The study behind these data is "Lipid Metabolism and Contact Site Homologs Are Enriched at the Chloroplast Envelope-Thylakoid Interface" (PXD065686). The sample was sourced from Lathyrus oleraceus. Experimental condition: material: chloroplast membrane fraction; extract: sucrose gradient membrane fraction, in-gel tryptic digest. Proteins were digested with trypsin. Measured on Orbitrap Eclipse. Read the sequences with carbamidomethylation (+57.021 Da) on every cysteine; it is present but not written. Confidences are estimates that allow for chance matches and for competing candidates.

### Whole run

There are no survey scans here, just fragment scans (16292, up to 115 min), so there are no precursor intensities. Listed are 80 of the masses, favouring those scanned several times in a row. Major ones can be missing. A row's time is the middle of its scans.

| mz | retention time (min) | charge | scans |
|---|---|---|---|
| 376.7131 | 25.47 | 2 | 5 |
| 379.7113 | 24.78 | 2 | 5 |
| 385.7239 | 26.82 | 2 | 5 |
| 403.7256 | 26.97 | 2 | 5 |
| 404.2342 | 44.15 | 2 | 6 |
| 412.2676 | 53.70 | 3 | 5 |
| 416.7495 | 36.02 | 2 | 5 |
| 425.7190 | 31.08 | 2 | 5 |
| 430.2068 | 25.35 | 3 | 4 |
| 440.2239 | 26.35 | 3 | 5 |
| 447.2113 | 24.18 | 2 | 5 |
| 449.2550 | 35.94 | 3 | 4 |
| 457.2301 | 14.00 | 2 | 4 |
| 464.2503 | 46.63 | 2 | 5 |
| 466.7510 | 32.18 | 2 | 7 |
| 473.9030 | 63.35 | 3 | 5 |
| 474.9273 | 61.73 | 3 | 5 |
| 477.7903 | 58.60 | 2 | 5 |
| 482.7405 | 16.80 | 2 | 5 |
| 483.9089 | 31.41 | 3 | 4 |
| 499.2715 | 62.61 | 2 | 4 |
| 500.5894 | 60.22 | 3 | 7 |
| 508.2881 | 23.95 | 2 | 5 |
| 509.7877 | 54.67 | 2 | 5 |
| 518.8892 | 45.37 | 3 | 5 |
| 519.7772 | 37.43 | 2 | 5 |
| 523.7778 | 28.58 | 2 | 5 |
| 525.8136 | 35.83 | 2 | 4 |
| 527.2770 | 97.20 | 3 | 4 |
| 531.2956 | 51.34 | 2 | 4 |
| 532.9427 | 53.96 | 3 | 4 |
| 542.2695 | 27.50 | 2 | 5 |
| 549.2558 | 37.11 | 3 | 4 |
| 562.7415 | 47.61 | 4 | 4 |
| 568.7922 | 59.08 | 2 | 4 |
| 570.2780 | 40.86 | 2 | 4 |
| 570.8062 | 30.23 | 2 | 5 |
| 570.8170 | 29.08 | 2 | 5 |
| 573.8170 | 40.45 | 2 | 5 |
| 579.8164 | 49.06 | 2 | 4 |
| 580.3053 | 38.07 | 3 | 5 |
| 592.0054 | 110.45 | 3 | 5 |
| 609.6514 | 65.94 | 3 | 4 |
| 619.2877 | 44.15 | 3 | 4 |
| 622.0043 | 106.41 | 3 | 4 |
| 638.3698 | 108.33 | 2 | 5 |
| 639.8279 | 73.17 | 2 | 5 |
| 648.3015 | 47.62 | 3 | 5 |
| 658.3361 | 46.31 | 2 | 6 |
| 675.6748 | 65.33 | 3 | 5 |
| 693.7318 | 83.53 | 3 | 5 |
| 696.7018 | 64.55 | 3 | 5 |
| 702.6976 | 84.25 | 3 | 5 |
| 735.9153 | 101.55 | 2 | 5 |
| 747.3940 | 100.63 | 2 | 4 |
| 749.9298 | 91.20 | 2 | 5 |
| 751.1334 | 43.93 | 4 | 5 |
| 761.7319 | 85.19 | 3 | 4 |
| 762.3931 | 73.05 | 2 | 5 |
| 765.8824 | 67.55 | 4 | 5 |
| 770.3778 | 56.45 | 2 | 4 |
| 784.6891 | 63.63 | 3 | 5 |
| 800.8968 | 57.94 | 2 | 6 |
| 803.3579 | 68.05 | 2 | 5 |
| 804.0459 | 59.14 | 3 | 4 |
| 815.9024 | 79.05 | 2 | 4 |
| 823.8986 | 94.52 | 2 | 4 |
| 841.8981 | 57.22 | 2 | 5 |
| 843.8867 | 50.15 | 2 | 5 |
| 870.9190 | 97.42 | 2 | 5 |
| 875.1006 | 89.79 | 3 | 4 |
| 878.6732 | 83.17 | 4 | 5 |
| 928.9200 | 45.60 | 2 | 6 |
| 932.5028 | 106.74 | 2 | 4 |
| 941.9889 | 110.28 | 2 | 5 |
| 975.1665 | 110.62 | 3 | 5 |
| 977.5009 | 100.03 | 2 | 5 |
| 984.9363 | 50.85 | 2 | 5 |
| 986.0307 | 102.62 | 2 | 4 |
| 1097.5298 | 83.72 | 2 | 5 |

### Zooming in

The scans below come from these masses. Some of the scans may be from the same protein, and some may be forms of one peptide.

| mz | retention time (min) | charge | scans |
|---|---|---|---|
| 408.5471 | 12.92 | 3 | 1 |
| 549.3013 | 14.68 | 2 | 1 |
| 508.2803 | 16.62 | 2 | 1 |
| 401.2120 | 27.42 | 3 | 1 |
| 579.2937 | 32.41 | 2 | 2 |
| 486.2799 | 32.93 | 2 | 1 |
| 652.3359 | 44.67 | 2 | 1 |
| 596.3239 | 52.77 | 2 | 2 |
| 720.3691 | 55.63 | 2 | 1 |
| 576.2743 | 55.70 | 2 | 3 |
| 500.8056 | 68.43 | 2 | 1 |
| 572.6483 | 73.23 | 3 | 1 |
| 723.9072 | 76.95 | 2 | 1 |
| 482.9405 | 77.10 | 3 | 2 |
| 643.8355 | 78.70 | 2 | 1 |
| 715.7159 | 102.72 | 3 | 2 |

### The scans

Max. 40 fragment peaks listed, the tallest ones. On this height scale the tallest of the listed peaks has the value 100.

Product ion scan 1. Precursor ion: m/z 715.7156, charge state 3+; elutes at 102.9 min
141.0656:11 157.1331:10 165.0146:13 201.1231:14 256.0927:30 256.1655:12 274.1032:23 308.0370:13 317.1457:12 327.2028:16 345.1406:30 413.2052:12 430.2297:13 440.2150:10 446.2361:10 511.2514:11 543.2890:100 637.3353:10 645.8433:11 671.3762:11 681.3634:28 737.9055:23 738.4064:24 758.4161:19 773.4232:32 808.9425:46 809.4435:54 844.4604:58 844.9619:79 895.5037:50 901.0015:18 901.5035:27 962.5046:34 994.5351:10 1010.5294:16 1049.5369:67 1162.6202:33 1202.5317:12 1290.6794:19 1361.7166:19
Shortlist:
1. GTDALAAALAQLSGFSKPPSSR, secure, 99%
Protein: RNA helicase (KIW84_030752, A0A9D4XTH6)
What each peak is:
543.2890  y5
844.9619  y17 2+ 13C
1049.5369  y10
844.4604  y17 2+
809.4435  y16 2+ 13C
808.9425  y16 2+
962.5046  y9
1162.6202  y11
773.4232  y15 2+
345.1406  b4
256.0927  b3-H2O
681.3634  y13 2+
901.5035  y18 2+ 13C
738.4064  y14 2+ 13C
737.9055  y14 2+
274.1032  b3
1290.6794  y12
1361.7166  y13
758.4161  y7
901.0015  y18 2+
327.2028  internal-ALAA
201.1231  internal-LS
256.1655  internal-ALA
317.1457  a4
141.0656  b2-H2O
645.8433  y12 2+
511.2514  b6-H2O
440.2150  b5-H2O
446.2361  y4
637.3353  y12-NH3 2+

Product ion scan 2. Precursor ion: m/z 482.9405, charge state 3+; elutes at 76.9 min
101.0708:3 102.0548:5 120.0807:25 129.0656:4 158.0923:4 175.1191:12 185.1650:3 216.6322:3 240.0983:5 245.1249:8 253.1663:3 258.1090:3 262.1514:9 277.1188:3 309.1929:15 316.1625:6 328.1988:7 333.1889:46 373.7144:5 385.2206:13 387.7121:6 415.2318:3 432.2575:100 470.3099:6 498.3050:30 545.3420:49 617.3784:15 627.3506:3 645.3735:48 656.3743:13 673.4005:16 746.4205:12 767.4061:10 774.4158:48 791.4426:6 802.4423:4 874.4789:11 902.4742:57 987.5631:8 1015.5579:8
Shortlist:
1. IRDLFEQIVASR, secure, 99%
Protein: Phosphoribulokinase (KIW84_024088, A0A9D4YIG8)
What each peak is:
432.2575  y4
902.4742  b7
545.3420  y5
645.3735  b5
774.4158  b6
333.1889  y3
498.3050  b4
120.0807  imm F
673.4005  y6
617.3784  a5
656.3743  y6-NH3
385.2206  b3
746.4205  a6
175.1191  y1
874.4789  a7
262.1514  y2
987.5631  a8
245.1249  y2-NH3
1015.5579  b8
328.1988  y6-H2O 2+
387.7121  b6 2+
316.1625  y3-NH3
470.3099  a4
240.0983  internal-EQ-H2O
102.0548  imm E
158.0923  y1-NH3
802.4423  y7
415.2318  y4-NH3
216.6322  y4 2+
101.0708  imm Q
253.1663  b2-NH3
277.1188  internal-FE
258.1090  internal-EQ

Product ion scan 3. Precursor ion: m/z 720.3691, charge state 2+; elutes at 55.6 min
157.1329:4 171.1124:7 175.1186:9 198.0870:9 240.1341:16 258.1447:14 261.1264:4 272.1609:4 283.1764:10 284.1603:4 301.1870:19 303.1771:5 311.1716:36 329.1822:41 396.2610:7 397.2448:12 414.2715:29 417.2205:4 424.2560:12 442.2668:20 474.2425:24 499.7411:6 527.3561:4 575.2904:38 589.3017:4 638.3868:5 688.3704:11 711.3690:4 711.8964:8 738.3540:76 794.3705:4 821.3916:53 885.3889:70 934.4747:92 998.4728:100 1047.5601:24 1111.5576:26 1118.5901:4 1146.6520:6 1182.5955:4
Shortlist:
1. LGSAILM(+15.99)YTGNQR, secure, 99%
Protein: RNA helicase (KIW84_030752, A0A9D4XTH6)
What each peak is:
998.4728  y8
934.4747  y8-CH4SO
738.3540  y6
885.3889  y7
821.3916  y7-CH4SO
329.1822  b4
575.2904  y5
311.1716  b4-H2O
414.2715  a5
1111.5576  y9
474.2425  y4
1047.5601  y9-CH4SO
442.2668  b5
301.1870  a4
240.1341  b3-H2O
258.1447  b3
424.2560  b5-H2O
688.3704  parent-CH4SO 2+
175.1186  y1
171.1124  b2
499.7411  y8 2+
638.3868  b7-CH4SO
303.1771  y2
1118.5901  y10-CH4SO
261.1264  internal-LM(+15.99)
272.1609  internal-SAI
711.3690  parent-H2O 2+
417.2205  y3
1182.5955  y10

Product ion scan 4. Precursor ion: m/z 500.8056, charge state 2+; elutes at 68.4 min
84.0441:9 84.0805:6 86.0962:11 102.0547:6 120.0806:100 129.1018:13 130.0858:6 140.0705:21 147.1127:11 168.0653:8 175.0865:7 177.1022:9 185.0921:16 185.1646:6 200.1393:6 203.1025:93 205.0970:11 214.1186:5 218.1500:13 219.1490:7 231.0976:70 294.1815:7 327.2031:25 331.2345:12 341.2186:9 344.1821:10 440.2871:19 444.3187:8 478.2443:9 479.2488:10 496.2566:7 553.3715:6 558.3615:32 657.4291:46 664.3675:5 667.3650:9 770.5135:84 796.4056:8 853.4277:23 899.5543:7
Shortlist:
1. TELVNLLAK, secure, 99%
Protein: ATP-dependent Clp protease proteolytic subunit (KIW84_042322, A0A9D4XE19)
What each peak is:
203.1025  a2
770.5135  y7
231.0976  b2
657.4291  y6
558.3615  y5
327.2031  internal-LVN
440.2871  internal-LVNL
129.1018  y1-H2O
218.1500  y2
331.2345  y3
86.0962  imm L/I
147.1127  y1
344.1821  b3
84.0441  imm E-H2O
341.2186  internal-NLL
444.3187  y4
899.5543  y8
130.0858  y1-NH3
84.0805  imm K-NH3
102.0547  imm E
200.1393  y2-H2O
214.1186  internal-VN

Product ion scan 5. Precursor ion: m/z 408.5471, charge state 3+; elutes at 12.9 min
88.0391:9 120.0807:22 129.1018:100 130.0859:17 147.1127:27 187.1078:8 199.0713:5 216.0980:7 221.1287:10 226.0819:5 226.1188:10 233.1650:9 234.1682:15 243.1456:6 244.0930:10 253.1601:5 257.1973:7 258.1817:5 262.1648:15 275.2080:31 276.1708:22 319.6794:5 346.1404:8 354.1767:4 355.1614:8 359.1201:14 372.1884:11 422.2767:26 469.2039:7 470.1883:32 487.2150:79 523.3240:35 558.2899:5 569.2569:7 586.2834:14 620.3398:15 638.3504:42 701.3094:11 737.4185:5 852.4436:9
Shortlist:
1. KNEDVDTFKK, secure, 99%
Protein: Uncharacterized protein (KIW84_042323, A0A9D4XFB2)
What each peak is:
129.1018  y1-H2O
487.2150  b4
638.3504  y5
523.3240  y4
470.1883  b4-NH3
275.2080  y2
147.1127  y1
422.2767  y3
120.0807  imm F
276.1708  internal-FK
130.0859  y1-NH3
262.1648  y4 2+
620.3398  y5-H2O
586.2834  b5
359.1201  internal-NED
372.1884  b3
701.3094  b6
244.0930  internal-NE
226.1188  b2-NH3
852.4436  y7
88.0391  imm D
355.1614  b3-NH3
569.2569  b5-NH3
257.1973  y2-H2O
216.0980  internal-NE-CO
469.2039  b4-H2O
243.1456  b2
737.4185  y6
258.1817  y2-NH3
558.2899  a5
319.6794  y5 2+
253.1601  y4-H2O 2+
226.0819  internal-NE-H2O
354.1767  b3-H2O

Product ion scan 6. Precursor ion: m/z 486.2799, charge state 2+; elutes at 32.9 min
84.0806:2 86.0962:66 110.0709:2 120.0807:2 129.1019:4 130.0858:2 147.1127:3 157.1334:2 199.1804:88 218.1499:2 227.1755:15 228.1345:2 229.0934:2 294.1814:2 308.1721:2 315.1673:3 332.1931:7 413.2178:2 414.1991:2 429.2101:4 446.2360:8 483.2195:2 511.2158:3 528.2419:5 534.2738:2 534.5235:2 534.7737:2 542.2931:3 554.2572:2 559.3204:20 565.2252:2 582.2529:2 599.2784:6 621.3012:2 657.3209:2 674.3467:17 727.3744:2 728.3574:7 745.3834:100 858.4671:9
Shortlist:
1. LIADLNNAK, secure, 99%
Protein: Triosephosphate isomerase, chloroplastic (KIW84_031555, A0A9D5B0R7)
What each peak is:
745.3834  y7
199.1804  a2
86.0962  imm L/I
559.3204  y5
674.3467  y6
227.1755  b2
858.4671  y8
446.2360  y4
332.1931  y3
728.3574  y7-NH3
429.2101  y4-NH3
129.1019  y1-H2O
315.1673  y3-NH3
147.1127  y1
542.2931  y5-NH3
84.0806  imm K-NH3
218.1499  y2
413.2178  internal-LNNA
228.1345  internal-LN
727.3744  y7-H2O
229.0934  internal-NN
414.1991  internal-ADLN
657.3209  y6-NH3
130.0858  y1-NH3

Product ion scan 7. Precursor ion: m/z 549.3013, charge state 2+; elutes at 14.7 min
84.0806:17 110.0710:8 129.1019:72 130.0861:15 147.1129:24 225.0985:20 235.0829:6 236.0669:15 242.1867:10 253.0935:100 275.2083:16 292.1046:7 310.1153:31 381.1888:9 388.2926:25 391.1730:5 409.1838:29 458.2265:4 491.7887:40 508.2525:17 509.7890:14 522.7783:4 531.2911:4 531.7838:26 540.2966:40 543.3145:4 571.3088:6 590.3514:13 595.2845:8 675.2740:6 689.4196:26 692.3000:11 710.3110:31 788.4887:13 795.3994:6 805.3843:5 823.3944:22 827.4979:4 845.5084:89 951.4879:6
Shortlist:
1. DHGVVSDLKK, secure, 99%
Protein: ATP-dependent Clp protease proteolytic subunit (KIW84_042322, A0A9D4XE19)
What each peak is:
253.0935  b2
845.5084  y8
129.1019  y1-H2O
540.2966  parent-H2O 2+
491.7887  y9 2+
310.1153  b3
710.3110  b7
409.1838  b4
689.4196  y6
388.2926  y3
147.1129  y1
823.3944  b8
225.0985  a2
508.2525  b5
84.0806  imm K-NH3
275.2083  y2
130.0861  y1-NH3
788.4887  y7
590.3514  y5
692.3000  b7-H2O
242.1867  internal-LK
381.1888  a4
110.0710  imm H
595.2845  b6
292.1046  b3-H2O
795.3994  a8
235.0829  b2-H2O
951.4879  b9
805.3843  b8-H2O
391.1730  b4-H2O
827.4979  y8-H2O

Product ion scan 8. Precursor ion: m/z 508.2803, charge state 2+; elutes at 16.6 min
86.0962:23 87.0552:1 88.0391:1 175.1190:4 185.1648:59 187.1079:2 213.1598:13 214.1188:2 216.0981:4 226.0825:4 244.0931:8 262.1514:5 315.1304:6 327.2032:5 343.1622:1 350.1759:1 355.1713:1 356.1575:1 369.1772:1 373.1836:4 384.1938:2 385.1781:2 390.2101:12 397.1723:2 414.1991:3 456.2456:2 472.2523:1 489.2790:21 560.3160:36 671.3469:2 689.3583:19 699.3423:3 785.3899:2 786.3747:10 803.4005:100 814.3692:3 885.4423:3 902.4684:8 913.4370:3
Shortlist:
1. LVNEAVQSR, secure, 99%
Protein: ATP-dependent Clp protease proteolytic subunit (KIW84_074315, A0A9D4VTQ9)
What each peak is:
803.4005  y7
185.1648  a2
560.3160  y5
86.0962  imm L/I
489.2790  y4
689.3583  y6
213.1598  b2
390.2101  y3
786.3747  y7-NH3
902.4684  y8
244.0931  internal-NE
315.1304  internal-NEA
327.2032  b3
262.1514  y2
216.0981  internal-QS
175.1190  y1
373.1836  y3-NH3
226.0825  internal-NE-H2O
414.1991  internal-VNEA
885.4423  y8-NH3
785.3899  y7-H2O
214.1188  internal-VN
671.3469  y6-H2O
456.2456  b4
87.0552  imm N
472.2523  y4-NH3
343.1622  internal-VNE

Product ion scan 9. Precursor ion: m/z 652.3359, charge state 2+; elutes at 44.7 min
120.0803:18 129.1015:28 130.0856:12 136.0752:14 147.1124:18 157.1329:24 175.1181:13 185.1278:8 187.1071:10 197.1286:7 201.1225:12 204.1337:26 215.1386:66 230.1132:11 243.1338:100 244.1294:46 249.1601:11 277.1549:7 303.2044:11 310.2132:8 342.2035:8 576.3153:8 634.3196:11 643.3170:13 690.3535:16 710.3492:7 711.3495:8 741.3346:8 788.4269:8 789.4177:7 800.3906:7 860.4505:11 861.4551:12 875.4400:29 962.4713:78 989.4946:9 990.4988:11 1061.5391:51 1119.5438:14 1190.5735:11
Shortlist:
1. IEVSGQNSWVGK, secure, 99%
Protein: Triosephosphate isomerase, chloroplastic (KIW84_031555, A0A9D5B0R7)
What each peak is:
243.1338  b2
962.4713  y9
215.1386  a2
1061.5391  y10
244.1294  internal-VSG
875.4400  y8
129.1015  y1-H2O
204.1337  y2
147.1124  y1
690.3535  y6
130.0856  y1-NH3
303.2044  y3
1190.5735  y11
187.1071  y2-NH3
576.3153  y5
342.2035  b3
710.3492  b7-H2O

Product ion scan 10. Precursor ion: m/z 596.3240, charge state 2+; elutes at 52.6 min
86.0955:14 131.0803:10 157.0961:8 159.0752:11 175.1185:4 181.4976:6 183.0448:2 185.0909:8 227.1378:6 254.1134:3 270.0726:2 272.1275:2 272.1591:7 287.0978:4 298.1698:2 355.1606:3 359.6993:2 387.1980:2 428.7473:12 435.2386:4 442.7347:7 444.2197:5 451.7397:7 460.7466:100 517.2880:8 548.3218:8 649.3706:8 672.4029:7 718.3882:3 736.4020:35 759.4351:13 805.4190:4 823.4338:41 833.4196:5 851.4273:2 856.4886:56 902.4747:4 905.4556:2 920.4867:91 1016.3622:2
Shortlist:
1. SALPSSTIM(+15.99)IR, secure, 99%
Protein: ATP-dependent Clp protease proteolytic subunit (KIW84_042322, A0A9D4XE19)
What each peak is:
460.7466  y8 2+
920.4867  y8
856.4886  y8-CH4SO
823.4338  y7
736.4020  y6
86.0955  imm L/I
759.4351  y7-CH4SO
428.7473  y8-CH4SO 2+
159.0752  b2
131.0803  a2
157.0961  internal-PS-CO
185.0909  internal-PS
548.3218  y4
649.3706  y5
517.2880  y9 2+
272.1591  b3
451.7397  y8-H2O 2+
672.4029  y6-CH4SO
175.1185  y1
805.4190  y7-H2O
435.2386  y3
902.4747  y8-H2O
718.3882  y6-H2O
359.6993  y6-H2O 2+

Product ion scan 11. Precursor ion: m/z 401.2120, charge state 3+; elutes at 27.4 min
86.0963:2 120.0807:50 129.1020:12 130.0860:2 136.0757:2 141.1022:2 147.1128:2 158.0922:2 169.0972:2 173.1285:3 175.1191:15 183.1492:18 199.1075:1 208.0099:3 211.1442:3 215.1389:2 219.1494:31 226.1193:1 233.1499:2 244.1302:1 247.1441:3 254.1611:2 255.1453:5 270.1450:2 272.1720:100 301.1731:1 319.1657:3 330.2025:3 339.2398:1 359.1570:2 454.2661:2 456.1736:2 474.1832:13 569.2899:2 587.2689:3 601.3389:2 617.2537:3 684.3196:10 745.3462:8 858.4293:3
Shortlist:
1. FVPIKDDDPR, secure, 99%
Protein: Uncharacterized protein (KIW84_064907, A0A9D4WBH7)
What each peak is:
272.1720  y2
120.0807  imm F
219.1494  a2
183.1492  internal-PI-CO
175.1191  y1
474.1832  internal-KDDD
684.3196  internal-PIKDDD
745.3462  y6
255.1453  y2-NH3
319.1657  y8 3+
617.2537  y5
211.1442  internal-PI
247.1441  b2
858.4293  y7
454.2661  internal-PIKD
86.0963  imm L/I
254.1611  y2-H2O
569.2899  internal-PIKDD
158.0922  y1-NH3
359.1570  internal-KDD
244.1302  internal-KD
339.2398  internal-PIK

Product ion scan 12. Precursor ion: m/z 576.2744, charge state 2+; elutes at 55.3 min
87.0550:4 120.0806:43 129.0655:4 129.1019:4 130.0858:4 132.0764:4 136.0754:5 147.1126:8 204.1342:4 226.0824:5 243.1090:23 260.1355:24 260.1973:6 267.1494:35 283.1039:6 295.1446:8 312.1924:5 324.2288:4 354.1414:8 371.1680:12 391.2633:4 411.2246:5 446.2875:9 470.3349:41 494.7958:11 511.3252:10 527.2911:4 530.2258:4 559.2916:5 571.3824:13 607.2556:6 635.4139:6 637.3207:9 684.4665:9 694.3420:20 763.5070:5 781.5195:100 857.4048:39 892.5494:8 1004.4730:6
Shortlist:
1. FFYGPETYK, secure, 99%
Protein: Phosphoribulokinase (KIW84_024088, A0A9D4YIG8)
What each peak is:
120.0806  imm F
857.4048  y7
267.1494  a2
694.3420  y6
637.3207  y5
147.1126  y1
295.1446  b2
1004.4730  y8
411.2246  y3
136.0754  imm Y
129.1019  y1-H2O
130.0858  y1-NH3
Looks chimeric with: AGNQPLTPLLK (2+), giving b2 129.0655, b3 243.1090, y2 260.1973, b4 371.1680, y4 470.3349, y5 571.3824, y6 684.4665, y7 781.5195

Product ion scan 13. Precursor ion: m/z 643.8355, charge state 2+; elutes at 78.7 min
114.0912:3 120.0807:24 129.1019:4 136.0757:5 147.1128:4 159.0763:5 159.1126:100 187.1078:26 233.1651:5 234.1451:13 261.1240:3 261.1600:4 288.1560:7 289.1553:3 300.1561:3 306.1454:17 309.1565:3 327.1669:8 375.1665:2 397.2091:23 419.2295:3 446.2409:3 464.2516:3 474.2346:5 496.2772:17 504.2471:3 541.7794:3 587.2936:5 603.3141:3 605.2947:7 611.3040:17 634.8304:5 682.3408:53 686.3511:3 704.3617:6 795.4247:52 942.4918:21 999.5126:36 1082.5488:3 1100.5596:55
Shortlist:
1. SVTGFLADVYSK, secure, 99%
Protein: RNA helicase (KIW84_030752, A0A9D4XTH6)
What each peak is:
159.1126  a2
1100.5596  y10
682.3408  y6
795.4247  y7
999.5126  y9
187.1078  b2
120.0807  imm F
397.2091  y3
942.4918  y8
611.3040  y5
306.1454  internal-TGF
496.2772  y4
234.1451  y2
327.1669  b4-H2O
288.1560  b3
474.2346  b5-H2O
233.1651  internal-FL-CO
634.8304  parent-H2O 2+
159.0763  internal-TG
136.0757  imm Y
261.1600  internal-FL
147.1128  y1
129.1019  y1-H2O
419.2295  internal-TGFL
300.1561  internal-LAD
1082.5488  y10-H2O
541.7794  y10-H2O 2+

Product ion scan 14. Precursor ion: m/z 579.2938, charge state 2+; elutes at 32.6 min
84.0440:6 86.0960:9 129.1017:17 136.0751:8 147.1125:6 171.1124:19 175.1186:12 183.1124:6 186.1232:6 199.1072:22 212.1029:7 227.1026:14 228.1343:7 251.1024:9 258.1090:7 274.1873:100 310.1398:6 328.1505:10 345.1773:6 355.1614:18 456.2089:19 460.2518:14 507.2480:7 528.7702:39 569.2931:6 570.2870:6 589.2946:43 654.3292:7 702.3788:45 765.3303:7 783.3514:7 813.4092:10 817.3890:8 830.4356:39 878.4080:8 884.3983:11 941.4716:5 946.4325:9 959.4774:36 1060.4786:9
Shortlist:
1. TPEQIEADVR, secure, 99%
Protein: ATP-dependent Clp protease proteolytic subunit (KIW84_042322, A0A9D4XE19)
What each peak is:
274.1873  y2
702.3788  y6
589.2946  y5
528.7702  y9 2+
830.4356  y7
959.4774  y8
199.1072  b2
456.2089  b4
171.1124  a2
355.1614  internal-PEQ
227.1026  internal-PE
460.2518  y4
175.1186  y1
884.3983  b8
328.1505  b3
813.4092  y7-NH3
86.0960  imm L/I
258.1090  internal-EQ
310.1398  b3-H2O
569.2931  b5
84.0440  imm E-H2O
570.2870  parent-H2O 2+
941.4716  y8-H2O

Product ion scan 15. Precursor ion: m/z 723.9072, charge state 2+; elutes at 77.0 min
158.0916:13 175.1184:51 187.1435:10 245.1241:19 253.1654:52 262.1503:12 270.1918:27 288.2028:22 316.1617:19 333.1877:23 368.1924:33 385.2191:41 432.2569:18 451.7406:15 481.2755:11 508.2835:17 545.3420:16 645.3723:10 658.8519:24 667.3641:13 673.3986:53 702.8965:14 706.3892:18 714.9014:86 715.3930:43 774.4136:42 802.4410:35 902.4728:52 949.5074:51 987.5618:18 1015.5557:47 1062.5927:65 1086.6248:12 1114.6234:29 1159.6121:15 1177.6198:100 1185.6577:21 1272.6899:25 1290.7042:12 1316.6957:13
Same neutral mass as scan 2, in a different charge state and at about the same time. Recurring here: scan 2's b8, y1, y2, y3, y4, y5, y6 and y7.
Shortlist:
1. IRDLFEQIVASR, secure, 99%
Protein: Phosphoribulokinase (KIW84_024088, A0A9D4YIG8)
What each peak is:
1177.6198  y10
714.9014  parent-H2O 2+
1062.5927  y9
673.3986  y6
902.4728  b7
253.1654  b2-NH3
175.1184  y1
949.5074  y8
1015.5557  b8
715.3930  parent-NH3 2+
774.4136  b6
385.2191  b3
802.4410  y7
368.1924  b3-NH3
1114.6234  b9
270.1918  b2
1272.6899  b11
658.8519  y11-NH3 2+
333.1877  y3
1185.6577  b10
245.1241  y2-NH3
316.1617  y3-NH3
987.5618  a8
432.2569  y4
508.2835  b8 2+
545.3420  y5
451.7406  b7 2+
1159.6121  y10-H2O
667.3641  y11 2+
158.0916  y1-NH3
1316.6957  y11-NH3
262.1503  y2
1086.6248  a9
481.2755  b4-NH3
645.3723  b5

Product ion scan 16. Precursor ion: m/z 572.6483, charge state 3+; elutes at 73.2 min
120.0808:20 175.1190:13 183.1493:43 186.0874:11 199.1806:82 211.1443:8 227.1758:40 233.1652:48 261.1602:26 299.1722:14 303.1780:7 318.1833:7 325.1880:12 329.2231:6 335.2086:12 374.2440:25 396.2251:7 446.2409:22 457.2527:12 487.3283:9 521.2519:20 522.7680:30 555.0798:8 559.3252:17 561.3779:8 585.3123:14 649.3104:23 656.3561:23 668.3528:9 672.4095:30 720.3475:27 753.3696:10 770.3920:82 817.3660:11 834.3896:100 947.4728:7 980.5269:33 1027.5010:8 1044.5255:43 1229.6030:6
Shortlist:
1. IIFIGQPINAQM(+15.99)AQR, secure, 99%
Protein: ATP-dependent Clp protease proteolytic subunit (KIW84_074315, A0A9D4VTQ9)
What each peak is:
834.3896  y7
199.1806  a2
770.3920  y7-CH4SO
233.1652  internal-IF-CO
1044.5255  y9
183.1493  internal-PI-CO
227.1758  b2
980.5269  y9-CH4SO
672.4095  b6
522.7680  y9 2+
720.3475  y6
261.1602  internal-IF
374.2440  b3
649.3104  y5
446.2409  internal-FIGQ
521.2519  y4
120.0808  imm F
585.3123  y5-CH4SO
299.1722  internal-IGQ
175.1190  y1
325.1880  internal-PIN
457.2527  y4-CH4SO
817.3660  y7-NH3
186.0874  internal-GQ
487.3283  b4
1027.5010  y9-NH3
211.1443  internal-PI
947.4728  y8
396.2251  internal-IGQP
303.1780  y2
318.1833  internal-FIG
1229.6030  y11

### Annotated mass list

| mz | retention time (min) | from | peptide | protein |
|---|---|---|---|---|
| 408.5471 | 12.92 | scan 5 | KNEDVDTFKK | Uncharacterized protein (A0A9D4XFB2) |
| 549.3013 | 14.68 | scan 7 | DHGVVSDLKK | ATP-dependent Clp protease proteolytic subunit (A0A9D4XE19) |
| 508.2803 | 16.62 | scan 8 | LVNEAVQSR | ATP-dependent Clp protease proteolytic subunit (A0A9D4VTQ9) |
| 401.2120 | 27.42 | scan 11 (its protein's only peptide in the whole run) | FVPIKDDDPR | Uncharacterized protein (A0A9D4WBH7) (rests on one peptide) |
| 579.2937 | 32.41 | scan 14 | TPEQIEADVR | ATP-dependent Clp protease proteolytic subunit (A0A9D4XE19) |
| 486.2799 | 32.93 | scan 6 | LIADLNNAK | Triosephosphate isomerase, chloroplastic (A0A9D5B0R7) |
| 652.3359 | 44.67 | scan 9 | IEVSGQNSWVGK | Triosephosphate isomerase, chloroplastic (A0A9D5B0R7) |
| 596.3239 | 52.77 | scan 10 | SALPSSTIM(+15.99)IR | ATP-dependent Clp protease proteolytic subunit (A0A9D4XE19) |
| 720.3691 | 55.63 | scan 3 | LGSAILM(+15.99)YTGNQR | RNA helicase (A0A9D4XTH6) |
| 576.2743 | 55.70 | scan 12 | FFYGPETYK | Phosphoribulokinase (A0A9D4YIG8) |
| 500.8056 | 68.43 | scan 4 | TELVNLLAK | ATP-dependent Clp protease proteolytic subunit (A0A9D4XE19) |
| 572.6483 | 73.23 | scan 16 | IIFIGQPINAQM(+15.99)AQR | ATP-dependent Clp protease proteolytic subunit (A0A9D4VTQ9) |
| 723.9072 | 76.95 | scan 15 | IRDLFEQIVASR | Phosphoribulokinase (A0A9D4YIG8) |
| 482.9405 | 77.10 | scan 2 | IRDLFEQIVASR | Phosphoribulokinase (A0A9D4YIG8) |
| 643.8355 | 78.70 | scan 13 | SVTGFLADVYSK | RNA helicase (A0A9D4XTH6) |
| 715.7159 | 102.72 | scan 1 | GTDALAAALAQLSGFSKPPSSR | RNA helicase (A0A9D4XTH6) |

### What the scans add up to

- Scans 1, 3 and 13: 3 peptides of RNA helicase (KIW84_030752, A0A9D4XTH6). These scans cover residues 460-472, 532-553 and 582-593 of its 784 residues.
- Scans 2, 12 and 15: 2 peptides of Phosphoribulokinase (KIW84_024088, A0A9D4YIG8). These scans cover residues 316-324 and 389-400 of its 410 residues.
- Scans 4, 7, 10 and 14: 4 peptides of ATP-dependent Clp protease proteolytic subunit (KIW84_042322, A0A9D4XE19). These scans cover residues 205-215, 240-248, 253-262 and 290-299 of its 303 residues.
- Scans 6 and 9: 2 peptides of Triosephosphate isomerase, chloroplastic (KIW84_031555, A0A9D5B0R7). These scans cover residues 80-88 and 115-126 of its 311 residues.
- Scans 8 and 16: 2 peptides of ATP-dependent Clp protease proteolytic subunit (KIW84_074315, A0A9D4VTQ9). These scans cover residues 109-123 and 219-227 of its 274 residues.